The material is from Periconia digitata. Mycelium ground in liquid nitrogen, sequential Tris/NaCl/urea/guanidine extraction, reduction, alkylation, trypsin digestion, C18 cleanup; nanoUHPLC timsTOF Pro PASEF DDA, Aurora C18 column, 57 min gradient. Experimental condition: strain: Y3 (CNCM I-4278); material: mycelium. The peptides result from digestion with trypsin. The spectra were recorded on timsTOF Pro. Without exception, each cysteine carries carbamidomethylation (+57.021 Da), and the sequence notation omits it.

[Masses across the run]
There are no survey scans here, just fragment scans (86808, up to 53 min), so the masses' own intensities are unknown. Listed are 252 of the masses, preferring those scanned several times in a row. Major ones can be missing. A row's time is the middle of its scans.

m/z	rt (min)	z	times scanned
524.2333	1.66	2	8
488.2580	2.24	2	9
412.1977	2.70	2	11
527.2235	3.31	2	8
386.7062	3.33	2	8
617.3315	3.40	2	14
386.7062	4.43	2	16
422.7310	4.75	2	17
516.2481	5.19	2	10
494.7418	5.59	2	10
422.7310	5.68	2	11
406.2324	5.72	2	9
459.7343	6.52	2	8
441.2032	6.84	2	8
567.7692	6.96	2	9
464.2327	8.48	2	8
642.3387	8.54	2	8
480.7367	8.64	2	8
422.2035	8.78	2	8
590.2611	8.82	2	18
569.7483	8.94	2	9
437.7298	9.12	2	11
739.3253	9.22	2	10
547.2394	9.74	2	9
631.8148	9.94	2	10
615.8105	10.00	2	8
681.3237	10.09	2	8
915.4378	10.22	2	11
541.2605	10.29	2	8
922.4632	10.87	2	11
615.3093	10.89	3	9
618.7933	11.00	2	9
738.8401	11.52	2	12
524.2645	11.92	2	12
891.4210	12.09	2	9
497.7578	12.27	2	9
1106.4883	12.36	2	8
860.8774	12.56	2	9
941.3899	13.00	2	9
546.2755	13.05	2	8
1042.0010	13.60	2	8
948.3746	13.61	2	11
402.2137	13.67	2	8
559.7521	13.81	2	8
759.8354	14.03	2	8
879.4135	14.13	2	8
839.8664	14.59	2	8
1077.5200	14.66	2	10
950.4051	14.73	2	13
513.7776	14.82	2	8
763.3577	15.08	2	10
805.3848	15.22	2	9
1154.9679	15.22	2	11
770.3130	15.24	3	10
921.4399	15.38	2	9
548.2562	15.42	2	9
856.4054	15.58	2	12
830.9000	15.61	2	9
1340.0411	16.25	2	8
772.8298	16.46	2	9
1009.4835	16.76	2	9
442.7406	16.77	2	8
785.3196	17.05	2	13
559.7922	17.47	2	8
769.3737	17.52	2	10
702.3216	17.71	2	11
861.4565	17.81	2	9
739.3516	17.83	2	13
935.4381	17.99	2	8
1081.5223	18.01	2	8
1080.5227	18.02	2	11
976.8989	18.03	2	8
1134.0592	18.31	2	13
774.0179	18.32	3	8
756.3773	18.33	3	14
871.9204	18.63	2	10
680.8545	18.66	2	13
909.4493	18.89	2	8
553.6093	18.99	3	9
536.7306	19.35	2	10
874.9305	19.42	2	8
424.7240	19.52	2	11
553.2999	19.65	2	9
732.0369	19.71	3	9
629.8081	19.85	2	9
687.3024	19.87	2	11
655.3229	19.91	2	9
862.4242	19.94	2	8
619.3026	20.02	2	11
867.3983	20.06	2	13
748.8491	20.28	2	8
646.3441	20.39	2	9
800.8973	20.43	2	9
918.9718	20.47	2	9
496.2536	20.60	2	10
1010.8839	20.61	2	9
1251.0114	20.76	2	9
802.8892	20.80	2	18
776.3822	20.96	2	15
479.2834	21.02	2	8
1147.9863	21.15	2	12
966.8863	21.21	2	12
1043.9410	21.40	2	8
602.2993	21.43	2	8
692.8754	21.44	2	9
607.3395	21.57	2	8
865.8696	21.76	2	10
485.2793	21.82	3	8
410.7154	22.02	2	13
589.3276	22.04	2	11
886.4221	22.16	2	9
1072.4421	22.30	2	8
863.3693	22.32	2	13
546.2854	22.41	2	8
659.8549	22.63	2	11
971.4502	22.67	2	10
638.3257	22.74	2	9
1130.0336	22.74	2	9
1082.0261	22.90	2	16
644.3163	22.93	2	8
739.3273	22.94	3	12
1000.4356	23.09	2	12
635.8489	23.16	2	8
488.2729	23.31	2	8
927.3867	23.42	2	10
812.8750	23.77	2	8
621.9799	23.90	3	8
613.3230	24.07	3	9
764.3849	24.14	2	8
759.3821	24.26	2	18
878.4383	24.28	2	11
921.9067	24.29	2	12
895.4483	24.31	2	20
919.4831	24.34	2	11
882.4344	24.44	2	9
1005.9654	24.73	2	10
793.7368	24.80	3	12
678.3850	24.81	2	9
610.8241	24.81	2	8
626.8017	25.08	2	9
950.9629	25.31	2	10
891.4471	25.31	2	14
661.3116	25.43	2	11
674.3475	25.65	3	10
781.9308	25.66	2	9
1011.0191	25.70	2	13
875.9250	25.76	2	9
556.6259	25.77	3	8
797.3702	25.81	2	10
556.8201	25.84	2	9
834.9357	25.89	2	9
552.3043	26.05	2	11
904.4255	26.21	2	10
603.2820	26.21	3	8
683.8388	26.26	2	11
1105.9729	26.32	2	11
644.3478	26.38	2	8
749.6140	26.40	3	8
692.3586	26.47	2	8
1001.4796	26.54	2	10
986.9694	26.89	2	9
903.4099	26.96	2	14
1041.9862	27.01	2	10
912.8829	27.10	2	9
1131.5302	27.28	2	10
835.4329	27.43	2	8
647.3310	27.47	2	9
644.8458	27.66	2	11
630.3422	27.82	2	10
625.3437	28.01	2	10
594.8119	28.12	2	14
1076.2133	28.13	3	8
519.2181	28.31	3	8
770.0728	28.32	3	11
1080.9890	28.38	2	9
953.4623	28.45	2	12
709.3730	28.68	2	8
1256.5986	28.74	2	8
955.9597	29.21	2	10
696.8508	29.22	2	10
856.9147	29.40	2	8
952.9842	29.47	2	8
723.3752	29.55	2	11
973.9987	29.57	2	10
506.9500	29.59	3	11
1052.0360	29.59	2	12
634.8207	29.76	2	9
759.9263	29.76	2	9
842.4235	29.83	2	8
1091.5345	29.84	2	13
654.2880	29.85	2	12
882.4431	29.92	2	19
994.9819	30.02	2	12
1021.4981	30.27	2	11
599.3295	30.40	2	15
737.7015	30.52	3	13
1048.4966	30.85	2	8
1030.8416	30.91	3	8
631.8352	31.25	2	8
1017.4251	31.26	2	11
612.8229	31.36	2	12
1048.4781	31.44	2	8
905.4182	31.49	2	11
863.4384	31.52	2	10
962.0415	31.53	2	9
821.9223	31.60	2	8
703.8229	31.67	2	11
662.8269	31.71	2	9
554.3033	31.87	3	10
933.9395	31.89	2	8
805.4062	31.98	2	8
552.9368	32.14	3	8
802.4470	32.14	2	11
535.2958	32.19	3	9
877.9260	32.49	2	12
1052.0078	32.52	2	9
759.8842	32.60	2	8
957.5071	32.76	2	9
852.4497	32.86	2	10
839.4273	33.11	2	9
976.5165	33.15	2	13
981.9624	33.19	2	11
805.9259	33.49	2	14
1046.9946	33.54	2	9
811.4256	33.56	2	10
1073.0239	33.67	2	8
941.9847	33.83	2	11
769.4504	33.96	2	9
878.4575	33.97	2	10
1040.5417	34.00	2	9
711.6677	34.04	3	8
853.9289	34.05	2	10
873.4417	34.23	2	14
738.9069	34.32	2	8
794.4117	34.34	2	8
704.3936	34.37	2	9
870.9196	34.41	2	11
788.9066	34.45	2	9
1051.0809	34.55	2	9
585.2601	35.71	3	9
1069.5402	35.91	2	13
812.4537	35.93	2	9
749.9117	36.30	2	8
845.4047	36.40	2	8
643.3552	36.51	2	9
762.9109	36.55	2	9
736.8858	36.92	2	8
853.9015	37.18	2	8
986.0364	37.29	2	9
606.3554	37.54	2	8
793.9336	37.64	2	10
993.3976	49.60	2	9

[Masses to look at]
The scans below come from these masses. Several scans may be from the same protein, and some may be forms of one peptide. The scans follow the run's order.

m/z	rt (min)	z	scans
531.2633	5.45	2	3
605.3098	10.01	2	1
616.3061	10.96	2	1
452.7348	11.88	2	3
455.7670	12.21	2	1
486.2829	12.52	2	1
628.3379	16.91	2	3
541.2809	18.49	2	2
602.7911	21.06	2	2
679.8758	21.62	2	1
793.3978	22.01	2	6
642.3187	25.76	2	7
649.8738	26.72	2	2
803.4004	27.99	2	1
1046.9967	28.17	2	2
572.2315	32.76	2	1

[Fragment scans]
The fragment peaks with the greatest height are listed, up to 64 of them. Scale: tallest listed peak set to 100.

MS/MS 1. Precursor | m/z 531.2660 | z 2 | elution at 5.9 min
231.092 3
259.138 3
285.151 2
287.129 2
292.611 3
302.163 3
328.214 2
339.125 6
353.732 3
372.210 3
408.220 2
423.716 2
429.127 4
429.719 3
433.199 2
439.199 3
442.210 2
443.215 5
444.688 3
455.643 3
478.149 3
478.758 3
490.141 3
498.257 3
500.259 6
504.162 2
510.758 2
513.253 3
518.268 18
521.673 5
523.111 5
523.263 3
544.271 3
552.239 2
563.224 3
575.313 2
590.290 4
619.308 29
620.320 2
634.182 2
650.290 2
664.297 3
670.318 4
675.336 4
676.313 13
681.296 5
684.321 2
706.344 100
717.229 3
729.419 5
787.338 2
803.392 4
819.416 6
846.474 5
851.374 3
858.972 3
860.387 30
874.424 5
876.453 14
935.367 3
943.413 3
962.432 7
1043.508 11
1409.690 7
Fragment annotation:
- y6, 518.268
- y7, 619.308
- y8, 706.344
- y9, 819.416
- y10, 876.453
- b7, 544.271
- y6-H2O, 500.259
- y10-H2O++, 429.719
Putative IDs:
1. GGAGISTGAGASR - highly likely, 90%
Protein: Microtubule-associated protein RP/EB family member 1 (PDIGIT_LOCUS6860, A0A9W4UCR1)

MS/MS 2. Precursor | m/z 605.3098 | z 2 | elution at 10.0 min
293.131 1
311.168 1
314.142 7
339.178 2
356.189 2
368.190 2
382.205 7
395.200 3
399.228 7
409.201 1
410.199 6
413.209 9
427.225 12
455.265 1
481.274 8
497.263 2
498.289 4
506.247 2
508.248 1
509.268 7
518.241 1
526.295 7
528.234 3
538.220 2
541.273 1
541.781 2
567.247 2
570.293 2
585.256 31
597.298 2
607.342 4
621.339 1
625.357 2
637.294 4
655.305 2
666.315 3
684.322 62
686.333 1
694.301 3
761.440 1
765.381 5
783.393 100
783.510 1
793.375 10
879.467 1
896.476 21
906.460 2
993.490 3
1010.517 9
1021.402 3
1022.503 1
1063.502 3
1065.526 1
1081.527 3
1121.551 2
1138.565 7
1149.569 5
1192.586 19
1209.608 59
Fragment annotation:
- y3, 413.209
- y4, 528.234
- y5, 585.256
- y6, 684.322
- y7, 783.393
- y8, 896.476
- y9, 1010.517
- y10++, 541.273
- y11, 1138.565
- b4, 314.142
- b5, 427.225
- b6, 526.295
- b7, 625.357
- b11, 1063.502
- y3-H2O, 395.200
- y5-H2O, 567.247
- y6-H2O, 666.315
- y7-H2O, 765.381
- y9-NH3, 993.490
- y11-NH3, 1121.551
- b5-NH3, 410.199
- b6-NH3, 509.268
- b7-H2O, 607.342
- a5, 399.228
- precursor, 1209.608
- int. GANI, 356.189
Putative IDs:
1. AGANIVVGDHEK - almost certain, 99%
Protein: Aldehyde dehydrogenase domain-containing protein (PDIGIT_LOCUS7924, A0A9W4UF56)

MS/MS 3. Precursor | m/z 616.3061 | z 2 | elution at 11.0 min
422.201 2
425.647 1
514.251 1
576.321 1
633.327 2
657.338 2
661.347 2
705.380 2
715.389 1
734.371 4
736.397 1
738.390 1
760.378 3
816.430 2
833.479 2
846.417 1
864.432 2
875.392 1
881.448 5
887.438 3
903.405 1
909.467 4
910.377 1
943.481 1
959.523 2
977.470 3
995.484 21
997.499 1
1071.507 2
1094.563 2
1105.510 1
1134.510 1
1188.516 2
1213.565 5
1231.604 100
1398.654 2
Fragment annotation:
- y6, 576.321
- y7, 633.327
- y8, 734.371
- y9, 881.448
- y10, 995.484
- y11, 1094.563
- y9-NH3, 864.432
- y10-H2O, 977.470
Putative IDs:
1. HVNFTGSTGVGR - almost certain, 99%
Protein: Aldehyde dehydrogenase domain-containing protein (PDIGIT_LOCUS7924, A0A9W4UF56)

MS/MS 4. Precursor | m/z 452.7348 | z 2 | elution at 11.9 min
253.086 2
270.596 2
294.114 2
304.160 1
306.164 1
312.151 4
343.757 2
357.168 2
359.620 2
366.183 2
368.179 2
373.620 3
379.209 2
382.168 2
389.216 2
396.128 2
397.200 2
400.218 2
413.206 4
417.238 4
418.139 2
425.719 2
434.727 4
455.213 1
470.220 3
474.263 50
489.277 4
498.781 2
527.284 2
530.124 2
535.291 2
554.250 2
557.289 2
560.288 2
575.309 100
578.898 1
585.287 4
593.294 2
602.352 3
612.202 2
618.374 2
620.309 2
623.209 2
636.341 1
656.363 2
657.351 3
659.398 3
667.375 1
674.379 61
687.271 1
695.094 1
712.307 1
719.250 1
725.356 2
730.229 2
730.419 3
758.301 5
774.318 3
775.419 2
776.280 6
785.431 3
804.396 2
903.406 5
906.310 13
Fragment annotation:
- y2, 304.160
- y3, 417.238
- y4, 474.263
- y5, 575.309
- y6, 674.379
- y7, 775.419
- y3-NH3, 400.218
- y5-H2O, 557.289
- y6-H2O, 656.363
- y6-NH3, 657.351
- y7-H2O++, 379.209
- b3-H2O, 312.151
- b4-H2O, 413.206
- b5-H2O, 470.220
Putative IDs:
1. ETVTGLER - almost certain, 99%
Protein: Microtubule-associated protein RP/EB family member 1 (PDIGIT_LOCUS6860, A0A9W4UCR1)

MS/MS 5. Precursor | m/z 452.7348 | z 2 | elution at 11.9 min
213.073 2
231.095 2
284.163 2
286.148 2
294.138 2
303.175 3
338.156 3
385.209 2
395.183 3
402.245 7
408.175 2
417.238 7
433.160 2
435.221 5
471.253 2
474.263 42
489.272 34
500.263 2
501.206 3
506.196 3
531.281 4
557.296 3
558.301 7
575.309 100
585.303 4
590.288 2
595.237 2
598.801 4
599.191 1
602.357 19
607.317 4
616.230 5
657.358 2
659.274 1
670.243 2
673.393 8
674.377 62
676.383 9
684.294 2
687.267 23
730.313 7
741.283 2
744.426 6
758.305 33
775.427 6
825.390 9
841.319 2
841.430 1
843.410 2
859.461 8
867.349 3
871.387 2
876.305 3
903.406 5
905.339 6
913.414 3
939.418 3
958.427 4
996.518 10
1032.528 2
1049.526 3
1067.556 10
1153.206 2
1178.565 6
Same precursor as scan 4 and at about the same time. The peaks in common include scan 4's y3, y4, y5, y6 and y7.
Fragment annotation:
- y3, 417.238
- y4, 474.263
- y5, 575.309
- y6, 674.377
- y7, 775.427
- b2, 231.095
- y2-H2O, 286.148
- y5-H2O, 557.296
Putative IDs:
1. ETVTGLER - almost certain, 99%
Protein: Microtubule-associated protein RP/EB family member 1 (PDIGIT_LOCUS6860, A0A9W4UCR1)

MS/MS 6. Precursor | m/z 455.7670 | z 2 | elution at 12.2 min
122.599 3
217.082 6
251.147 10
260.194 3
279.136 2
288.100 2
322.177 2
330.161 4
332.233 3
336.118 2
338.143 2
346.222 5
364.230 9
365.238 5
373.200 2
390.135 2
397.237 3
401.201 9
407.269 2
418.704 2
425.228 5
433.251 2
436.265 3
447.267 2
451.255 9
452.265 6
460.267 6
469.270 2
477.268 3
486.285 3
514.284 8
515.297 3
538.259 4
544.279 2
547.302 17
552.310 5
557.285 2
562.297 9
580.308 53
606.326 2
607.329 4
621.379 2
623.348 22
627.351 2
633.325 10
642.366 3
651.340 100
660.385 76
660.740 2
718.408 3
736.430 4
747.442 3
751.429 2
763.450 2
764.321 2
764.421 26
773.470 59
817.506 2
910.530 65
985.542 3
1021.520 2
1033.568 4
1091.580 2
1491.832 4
Fragment annotation:
- y2, 260.194
- y4, 460.267
- y5, 547.302
- y6, 660.385
- y7, 773.470
- b2, 251.147
- b3, 364.230
- b5, 580.308
- b6, 651.340
- b7, 764.421
- b3-H2O, 346.222
- b4-H2O, 433.251
- b5-H2O, 562.297
- b6-H2O, 633.325
- a5, 552.310
- a6, 623.348
- a7, 736.430
- precursor, 910.530
- int. ISE, 330.161
- int. ISEA, 401.201
Putative IDs:
1. HLISEAIK - almost certain, 99%
Protein: Aldehyde dehydrogenase domain-containing protein (PDIGIT_LOCUS7924, A0A9W4UF56)

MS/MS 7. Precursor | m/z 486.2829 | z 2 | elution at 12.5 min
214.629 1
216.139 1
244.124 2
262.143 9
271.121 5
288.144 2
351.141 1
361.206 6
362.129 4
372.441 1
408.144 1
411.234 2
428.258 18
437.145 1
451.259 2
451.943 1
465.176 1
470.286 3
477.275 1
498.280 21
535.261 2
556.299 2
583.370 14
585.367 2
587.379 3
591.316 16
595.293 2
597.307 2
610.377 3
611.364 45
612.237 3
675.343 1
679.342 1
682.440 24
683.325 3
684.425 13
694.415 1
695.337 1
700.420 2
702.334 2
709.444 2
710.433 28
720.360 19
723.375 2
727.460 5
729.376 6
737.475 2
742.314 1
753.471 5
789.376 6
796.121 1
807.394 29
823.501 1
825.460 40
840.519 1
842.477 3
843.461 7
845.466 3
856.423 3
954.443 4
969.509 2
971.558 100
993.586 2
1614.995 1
Fragment annotation:
- y2, 262.143
- y3, 361.206
- y5, 587.379
- y6, 684.425
- y7, 840.519
- b2, 288.144
- b4, 498.280
- b5, 611.364
- b6, 710.433
- b7, 825.460
- y2-H2O, 244.124
- y7-NH3, 823.501
- b2-NH3, 271.121
- a4, 470.286
- a5, 583.370
- a6, 682.440
- precursor-H2O++, 477.275
- precursor, 971.558
Putative IDs:
1. MRPIIVDK - almost certain, 99%
Protein: Aldehyde dehydrogenase domain-containing protein (PDIGIT_LOCUS7924, A0A9W4UF56)

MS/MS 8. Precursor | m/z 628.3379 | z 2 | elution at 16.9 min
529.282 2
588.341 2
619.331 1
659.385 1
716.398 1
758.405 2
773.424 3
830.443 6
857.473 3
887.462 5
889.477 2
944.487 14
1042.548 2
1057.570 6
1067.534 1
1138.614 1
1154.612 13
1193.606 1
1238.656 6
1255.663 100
Fragment annotation:
- y6, 588.341
- y7, 659.385
- y8, 716.398
- y9, 773.424
- y10, 830.443
- y11, 887.462
- y12, 944.487
- y13, 1057.570
- y13++, 529.282
- y14, 1154.612
- precursor-H2O++, 619.331
- precursor, 1255.663
Putative IDs:
1. TPLGGGGGAASAALR - almost certain, 99%
Protein: Microtubule-associated protein RP/EB family member 1 (PDIGIT_LOCUS6860, A0A9W4UCR1)

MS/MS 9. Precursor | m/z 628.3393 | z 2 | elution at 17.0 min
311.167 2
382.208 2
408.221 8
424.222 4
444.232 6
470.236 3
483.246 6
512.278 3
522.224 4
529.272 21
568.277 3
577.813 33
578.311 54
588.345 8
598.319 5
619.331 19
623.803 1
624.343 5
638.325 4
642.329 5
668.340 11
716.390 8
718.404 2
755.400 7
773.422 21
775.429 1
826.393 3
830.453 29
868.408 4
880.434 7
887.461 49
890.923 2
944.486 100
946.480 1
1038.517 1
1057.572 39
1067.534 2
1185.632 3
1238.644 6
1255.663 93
Same precursor as scan 8 and at about the same time. The peaks in common include that scan's y6, y8, y9, y10, y11, y12 and y13.
Fragment annotation:
- y6, 588.345
- y8, 716.390
- y9, 773.422
- y10, 830.453
- y11, 887.461
- y11++, 444.232
- y12, 944.486
- y13, 1057.572
- y14++, 577.813
- b6, 483.246
- b9, 668.340
- b11, 826.393
- y9-H2O, 755.400
- b5-H2O, 408.221
- precursor-H2O++, 619.331
- precursor, 1255.663
- int. PLGGG, 382.208
Putative IDs:
1. TPLGGGGGAASAALR - almost certain, 99%
Protein: Microtubule-associated protein RP/EB family member 1 (PDIGIT_LOCUS6860, A0A9W4UCR1)

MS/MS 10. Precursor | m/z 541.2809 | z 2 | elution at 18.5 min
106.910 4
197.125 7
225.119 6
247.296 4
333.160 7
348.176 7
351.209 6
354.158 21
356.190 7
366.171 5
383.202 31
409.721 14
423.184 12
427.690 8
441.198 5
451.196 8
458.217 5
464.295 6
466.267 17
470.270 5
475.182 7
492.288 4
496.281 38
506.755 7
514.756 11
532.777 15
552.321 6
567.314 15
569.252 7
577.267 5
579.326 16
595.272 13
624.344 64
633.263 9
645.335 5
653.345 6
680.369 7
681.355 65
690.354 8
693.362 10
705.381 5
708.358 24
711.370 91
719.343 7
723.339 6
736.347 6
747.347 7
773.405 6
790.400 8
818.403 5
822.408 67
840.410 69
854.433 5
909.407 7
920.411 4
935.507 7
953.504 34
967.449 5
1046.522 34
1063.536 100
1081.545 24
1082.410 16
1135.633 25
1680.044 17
Fragment annotation:
- y3, 383.202
- y4, 496.281
- y5, 567.314
- y6, 624.344
- y7, 711.370
- y7++, 356.190
- y8, 840.410
- y9, 953.504
- b4, 458.217
- y3-NH3, 366.171
- y7-H2O, 693.362
- y8-H2O, 822.408
- y9-H2O, 935.507
- b2-NH3, 225.119
- b3-NH3, 354.158
- b4-NH3, 441.198
- b6-NH3, 569.252
- b7-H2O, 681.355
- b8-H2O, 818.403
- precursor-NH3++, 532.777
- precursor, 1081.545
Putative IDs:
1. QIESGAIHIN - almost certain, 99%
Protein: Aldehyde dehydrogenase domain-containing protein (PDIGIT_LOCUS7924, A0A9W4UF56)

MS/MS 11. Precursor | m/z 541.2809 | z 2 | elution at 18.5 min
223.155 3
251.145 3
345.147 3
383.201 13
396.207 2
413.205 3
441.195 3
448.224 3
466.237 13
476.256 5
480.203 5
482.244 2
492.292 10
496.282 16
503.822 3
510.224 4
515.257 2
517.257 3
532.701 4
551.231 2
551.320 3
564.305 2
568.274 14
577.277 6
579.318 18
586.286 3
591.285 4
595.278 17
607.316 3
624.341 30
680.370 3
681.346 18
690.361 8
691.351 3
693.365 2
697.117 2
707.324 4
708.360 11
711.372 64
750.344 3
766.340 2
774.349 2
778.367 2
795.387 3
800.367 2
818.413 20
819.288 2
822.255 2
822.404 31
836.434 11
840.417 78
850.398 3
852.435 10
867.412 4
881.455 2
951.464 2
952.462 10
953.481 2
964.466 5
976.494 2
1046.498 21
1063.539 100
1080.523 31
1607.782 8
Same precursor as scan 10 and at about the same time. The peaks in common include that scan's y3, y4, y6, y7 and y8.
Fragment annotation:
- y3, 383.201
- y4, 496.282
- y6, 624.341
- y7, 711.372
- y8, 840.417
- b6, 586.286
- y6-NH3, 607.316
- y7-H2O, 693.365
- y8-H2O, 822.404
- b4-NH3, 441.195
- b6-H2O, 568.274
- b7-H2O, 681.346
- b8-H2O, 818.413
Putative IDs:
1. QIESGAIHIN - almost certain, 99%
Protein: Aldehyde dehydrogenase domain-containing protein (PDIGIT_LOCUS7924, A0A9W4UF56)

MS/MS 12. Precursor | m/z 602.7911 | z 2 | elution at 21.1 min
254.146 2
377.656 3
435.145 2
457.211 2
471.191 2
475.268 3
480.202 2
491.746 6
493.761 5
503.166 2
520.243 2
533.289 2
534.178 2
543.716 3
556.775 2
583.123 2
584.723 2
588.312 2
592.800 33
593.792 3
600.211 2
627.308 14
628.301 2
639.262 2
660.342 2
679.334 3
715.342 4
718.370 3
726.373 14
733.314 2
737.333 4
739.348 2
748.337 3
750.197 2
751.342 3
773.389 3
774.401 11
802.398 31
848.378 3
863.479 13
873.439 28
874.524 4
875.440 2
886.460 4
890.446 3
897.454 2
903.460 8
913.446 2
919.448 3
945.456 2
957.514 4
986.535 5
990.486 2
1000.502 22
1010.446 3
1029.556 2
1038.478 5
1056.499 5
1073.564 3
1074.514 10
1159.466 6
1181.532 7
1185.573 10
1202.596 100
Fragment annotation:
- y7, 802.398
- y8, 903.460
- y9, 1000.502
- y9-H2O++, 491.746
- precursor-H2O++, 593.792
Putative IDs:
1. GFPTPNESSLR - highly likely, 90%
Protein: BZIP domain-containing protein (PDIGIT_LOCUS7220, A0A9W4UFY3)
Likely interfering peptide: ESLFVHDIDK/2 at m/z 601.80, with y5 627.308, y6 726.373, y8 986.535, b9 1056.499, y9 1073.564

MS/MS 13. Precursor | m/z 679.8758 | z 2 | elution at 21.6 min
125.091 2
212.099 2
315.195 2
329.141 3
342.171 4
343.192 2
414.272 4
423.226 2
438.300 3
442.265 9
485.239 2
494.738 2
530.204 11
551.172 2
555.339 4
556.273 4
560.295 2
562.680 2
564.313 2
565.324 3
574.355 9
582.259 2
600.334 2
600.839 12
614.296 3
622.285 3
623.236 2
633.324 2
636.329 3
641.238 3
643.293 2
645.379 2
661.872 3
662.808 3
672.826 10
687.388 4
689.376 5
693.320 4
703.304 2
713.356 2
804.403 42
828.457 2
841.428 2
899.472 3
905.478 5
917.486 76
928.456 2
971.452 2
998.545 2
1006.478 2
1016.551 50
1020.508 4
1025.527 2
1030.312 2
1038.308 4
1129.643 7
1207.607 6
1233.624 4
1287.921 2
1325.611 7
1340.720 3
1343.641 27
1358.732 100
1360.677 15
Fragment annotation:
- y5, 574.355
- y6, 689.376
- y7, 804.403
- y8, 917.486
- y9, 1016.551
- y10, 1129.643
- y10++, 565.324
- y11++, 600.839
- b4, 343.192
- b5, 442.265
- b6, 555.339
- b10, 971.452
- y8-H2O, 899.472
- y9-H2O, 998.545
- b3-H2O, 212.099
- precursor, 1358.732
Putative IDs:
1. ASALVLDDADLKK - almost certain, 99%
Protein: Aldehyde dehydrogenase domain-containing protein (PDIGIT_LOCUS7924, A0A9W4UF56)

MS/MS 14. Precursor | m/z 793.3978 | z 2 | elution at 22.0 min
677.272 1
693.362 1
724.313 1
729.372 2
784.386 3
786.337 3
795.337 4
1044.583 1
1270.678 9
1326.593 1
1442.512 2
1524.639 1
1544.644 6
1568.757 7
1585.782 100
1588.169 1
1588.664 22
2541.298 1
Fragment annotation:
- y9, 1044.583
- y11, 1270.678
- y12++, 693.362
- b12, 1326.593
- precursor-H2O++, 784.386
Putative IDs:
1. EADPELEKEDGLLK - highly likely, 90%
Protein: Microtubule-associated protein RP/EB family member 1 (PDIGIT_LOCUS6860, A0A9W4UCR1)

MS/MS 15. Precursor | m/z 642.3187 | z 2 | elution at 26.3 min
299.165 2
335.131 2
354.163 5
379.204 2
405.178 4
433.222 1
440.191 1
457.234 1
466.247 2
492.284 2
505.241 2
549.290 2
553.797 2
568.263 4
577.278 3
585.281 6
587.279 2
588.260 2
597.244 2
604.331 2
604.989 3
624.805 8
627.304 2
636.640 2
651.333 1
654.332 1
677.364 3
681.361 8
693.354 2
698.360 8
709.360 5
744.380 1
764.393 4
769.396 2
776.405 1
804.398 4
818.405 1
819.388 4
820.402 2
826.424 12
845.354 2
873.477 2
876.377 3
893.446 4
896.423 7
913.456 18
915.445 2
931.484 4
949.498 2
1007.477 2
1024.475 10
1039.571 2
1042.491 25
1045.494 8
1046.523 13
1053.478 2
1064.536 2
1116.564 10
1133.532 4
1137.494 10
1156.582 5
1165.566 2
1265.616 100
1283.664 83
Against scan 10, this peptide measures about 202.08 Da heavier. Moved by the same mass: scan 10's y3 to 585.281 (y5 here), y4 to 698.360 (y6 here), y5 to 769.396 (y7 here), y6 to 826.424 (y8 here), y7 to 913.456 (y9 here).
Fragment annotation:
- y5, 585.281
- y6, 698.360
- y7, 769.396
- y8, 826.424
- y9, 913.456
- y9++, 457.234
- y10, 1042.491
- b9, 949.498
- y9-NH3, 896.423
- y10-H2O, 1024.475
- b3-NH3, 354.163
- b6-H2O, 568.263
- b7-H2O, 681.361
- b8-H2O, 818.405
- b8-NH3, 819.388
- b9-H2O, 931.484
- b9-H2O++, 466.247
- b10-NH3, 1046.523
- b11-H2O, 1116.564
Putative IDs:
1. QIESGAIHINAM - almost certain, 99%
Protein: Aldehyde dehydrogenase domain-containing protein (PDIGIT_LOCUS7924, A0A9W4UF56)

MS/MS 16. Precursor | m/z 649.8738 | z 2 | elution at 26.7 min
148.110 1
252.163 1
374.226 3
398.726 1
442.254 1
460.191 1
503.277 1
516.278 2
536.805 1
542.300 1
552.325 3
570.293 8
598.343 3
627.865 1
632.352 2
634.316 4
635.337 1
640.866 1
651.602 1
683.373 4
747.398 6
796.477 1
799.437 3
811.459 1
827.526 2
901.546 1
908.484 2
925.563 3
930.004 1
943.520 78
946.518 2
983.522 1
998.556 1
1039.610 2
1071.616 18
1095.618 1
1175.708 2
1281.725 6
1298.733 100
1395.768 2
Fragment annotation:
- y5, 503.277
- y6, 634.316
- y7, 747.398
- y9, 943.520
- y10, 1071.616
- b7, 796.477
- b10, 1095.618
- b8-NH3, 908.484
- precursor-H2O++, 640.866
- precursor, 1298.733
- int. PVLME, 570.293
- int. PVLMEL, 683.373
Putative IDs:
1. NLKPVLMELGGK - almost certain, 99%
Protein: Aldehyde dehydrogenase domain-containing protein (PDIGIT_LOCUS7924, A0A9W4UF56)

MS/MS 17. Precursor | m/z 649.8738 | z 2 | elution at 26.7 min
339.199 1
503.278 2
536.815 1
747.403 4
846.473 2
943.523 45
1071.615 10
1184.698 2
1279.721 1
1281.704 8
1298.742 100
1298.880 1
The same precursor as scan 16 and at about the same time. Recurring here: that scan's y5, y7, y9 and y10.
Fragment annotation:
- y5, 503.278
- y7, 747.403
- y8, 846.473
- y9, 943.523
- y10, 1071.615
- y11, 1184.698
- b3-NH3, 339.199
- precursor, 1298.742
Putative IDs:
1. NLKPVLMELGGK - almost certain, 99%
Protein: Aldehyde dehydrogenase domain-containing protein (PDIGIT_LOCUS7924, A0A9W4UF56)

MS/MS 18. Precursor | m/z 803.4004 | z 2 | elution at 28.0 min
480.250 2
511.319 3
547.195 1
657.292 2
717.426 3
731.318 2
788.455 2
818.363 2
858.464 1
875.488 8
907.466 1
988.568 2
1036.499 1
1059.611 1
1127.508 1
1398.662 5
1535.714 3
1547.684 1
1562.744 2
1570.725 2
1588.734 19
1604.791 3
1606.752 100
Fragment annotation:
- y6, 717.426
- y7, 788.455
- y8, 875.488
- y9, 988.568
- y10, 1059.611
- b5, 547.195
- b7, 731.318
- b8, 818.363
- y8-NH3, 858.464
Putative IDs:
1. STENDALSATVTQLR - highly likely, 90%
Protein: BZIP domain-containing protein (PDIGIT_LOCUS7220, A0A9W4UFY3)

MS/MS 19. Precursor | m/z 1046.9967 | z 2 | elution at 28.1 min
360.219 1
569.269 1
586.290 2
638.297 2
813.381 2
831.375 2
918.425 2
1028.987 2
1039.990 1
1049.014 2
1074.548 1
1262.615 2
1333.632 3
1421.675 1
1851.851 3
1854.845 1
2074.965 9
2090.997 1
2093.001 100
Fragment annotation:
- y4, 360.219
- y11, 1074.548
- y13, 1262.615
- y14, 1333.632
- y19, 1851.851
- b5, 586.290
- b9, 918.425
- b5-NH3, 569.269
- b8-H2O, 813.381
- precursor, 2093.001
Putative IDs:
1. QIWASSSASTDDVQSAVAAAK - highly likely, 90%
Protein: Aldehyde dehydrogenase domain-containing protein (PDIGIT_LOCUS7924, A0A9W4UF56)

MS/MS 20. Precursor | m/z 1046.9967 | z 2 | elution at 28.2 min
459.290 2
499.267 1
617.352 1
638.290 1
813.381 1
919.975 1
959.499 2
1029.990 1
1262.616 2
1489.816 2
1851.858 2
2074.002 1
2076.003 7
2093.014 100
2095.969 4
Fragment annotation:
- y5, 459.290
- y7, 617.352
- y10, 959.499
- y13, 1262.616
- y19, 1851.858
- b4, 499.267
- b8-H2O, 813.381
- precursor, 2093.014
Putative IDs:
1. QIWASSSASTDDVQSAVAAAK - highly likely, 90%
Protein: Aldehyde dehydrogenase domain-containing protein (PDIGIT_LOCUS7924, A0A9W4UF56)

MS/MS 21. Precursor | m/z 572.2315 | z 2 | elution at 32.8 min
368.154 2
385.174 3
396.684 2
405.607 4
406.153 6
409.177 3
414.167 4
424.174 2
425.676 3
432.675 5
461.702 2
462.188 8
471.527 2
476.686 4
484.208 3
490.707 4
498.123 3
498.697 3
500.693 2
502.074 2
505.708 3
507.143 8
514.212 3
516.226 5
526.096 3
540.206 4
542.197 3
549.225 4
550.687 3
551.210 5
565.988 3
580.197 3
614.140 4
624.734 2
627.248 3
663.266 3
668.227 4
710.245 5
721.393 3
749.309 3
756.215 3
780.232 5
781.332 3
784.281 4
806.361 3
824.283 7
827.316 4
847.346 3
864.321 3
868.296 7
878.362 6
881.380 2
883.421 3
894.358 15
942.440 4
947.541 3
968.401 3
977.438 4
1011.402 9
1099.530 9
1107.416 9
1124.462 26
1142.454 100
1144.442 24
Fragment annotation: none
Putative IDs: none found

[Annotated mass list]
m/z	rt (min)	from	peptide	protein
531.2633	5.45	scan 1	GGAGISTGAGASR	Microtubule-associated protein RP/EB family member 1 (A0A9W4UCR1)
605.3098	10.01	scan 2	AGANIVVGDHEK	Aldehyde dehydrogenase domain-containing protein (A0A9W4UF56)
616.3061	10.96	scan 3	HVNFTGSTGVGR	Aldehyde dehydrogenase domain-containing protein (A0A9W4UF56)
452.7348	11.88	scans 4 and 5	ETVTGLER	Microtubule-associated protein RP/EB family member 1 (A0A9W4UCR1)
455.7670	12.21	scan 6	HLISEAIK	Aldehyde dehydrogenase domain-containing protein (A0A9W4UF56)
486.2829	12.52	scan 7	MRPIIVDK	Aldehyde dehydrogenase domain-containing protein (A0A9W4UF56)
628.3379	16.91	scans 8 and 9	TPLGGGGGAASAALR	Microtubule-associated protein RP/EB family member 1 (A0A9W4UCR1)
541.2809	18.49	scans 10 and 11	QIESGAIHIN	Aldehyde dehydrogenase domain-containing protein (A0A9W4UF56)
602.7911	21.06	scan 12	GFPTPNESSLR	BZIP domain-containing protein (A0A9W4UFY3)
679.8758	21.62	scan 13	ASALVLDDADLKK	Aldehyde dehydrogenase domain-containing protein (A0A9W4UF56)
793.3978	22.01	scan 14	EADPELEKEDGLLK	Microtubule-associated protein RP/EB family member 1 (A0A9W4UCR1)
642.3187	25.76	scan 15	QIESGAIHINAM	Aldehyde dehydrogenase domain-containing protein (A0A9W4UF56)
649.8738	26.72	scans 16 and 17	NLKPVLMELGGK	Aldehyde dehydrogenase domain-containing protein (A0A9W4UF56)
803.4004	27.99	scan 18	STENDALSATVTQLR	BZIP domain-containing protein (A0A9W4UFY3)
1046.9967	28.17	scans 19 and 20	QIWASSSASTDDVQSAVAAAK	Aldehyde dehydrogenase domain-containing protein (A0A9W4UF56)
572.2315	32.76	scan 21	unassigned	-

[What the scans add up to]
- Scans 1, 4, 5, 8, 9 and 14: 4 peptides of Microtubule-associated protein RP/EB family member 1 (PDIGIT_LOCUS6860, A0A9W4UCR1). These scans cover residues 119-131, 152-166, 174-181 and 202-215 of its 242 residues.
- Scans 2, 3, 6, 7, 10, 11, 13, 15, 16, 17, 19 and 20: 9 peptides of Aldehyde dehydrogenase domain-containing protein (PDIGIT_LOCUS7924, A0A9W4UF56). These scans cover residues 31-51, 225-236, 245-269, 334-353, 368-375 and 432-443 of its 483 residues.
- Scans 12 and 18: 2 peptides of BZIP domain-containing protein (PDIGIT_LOCUS7220, A0A9W4UFY3). These scans cover residues 158-168 and 447-461 of its 552 residues.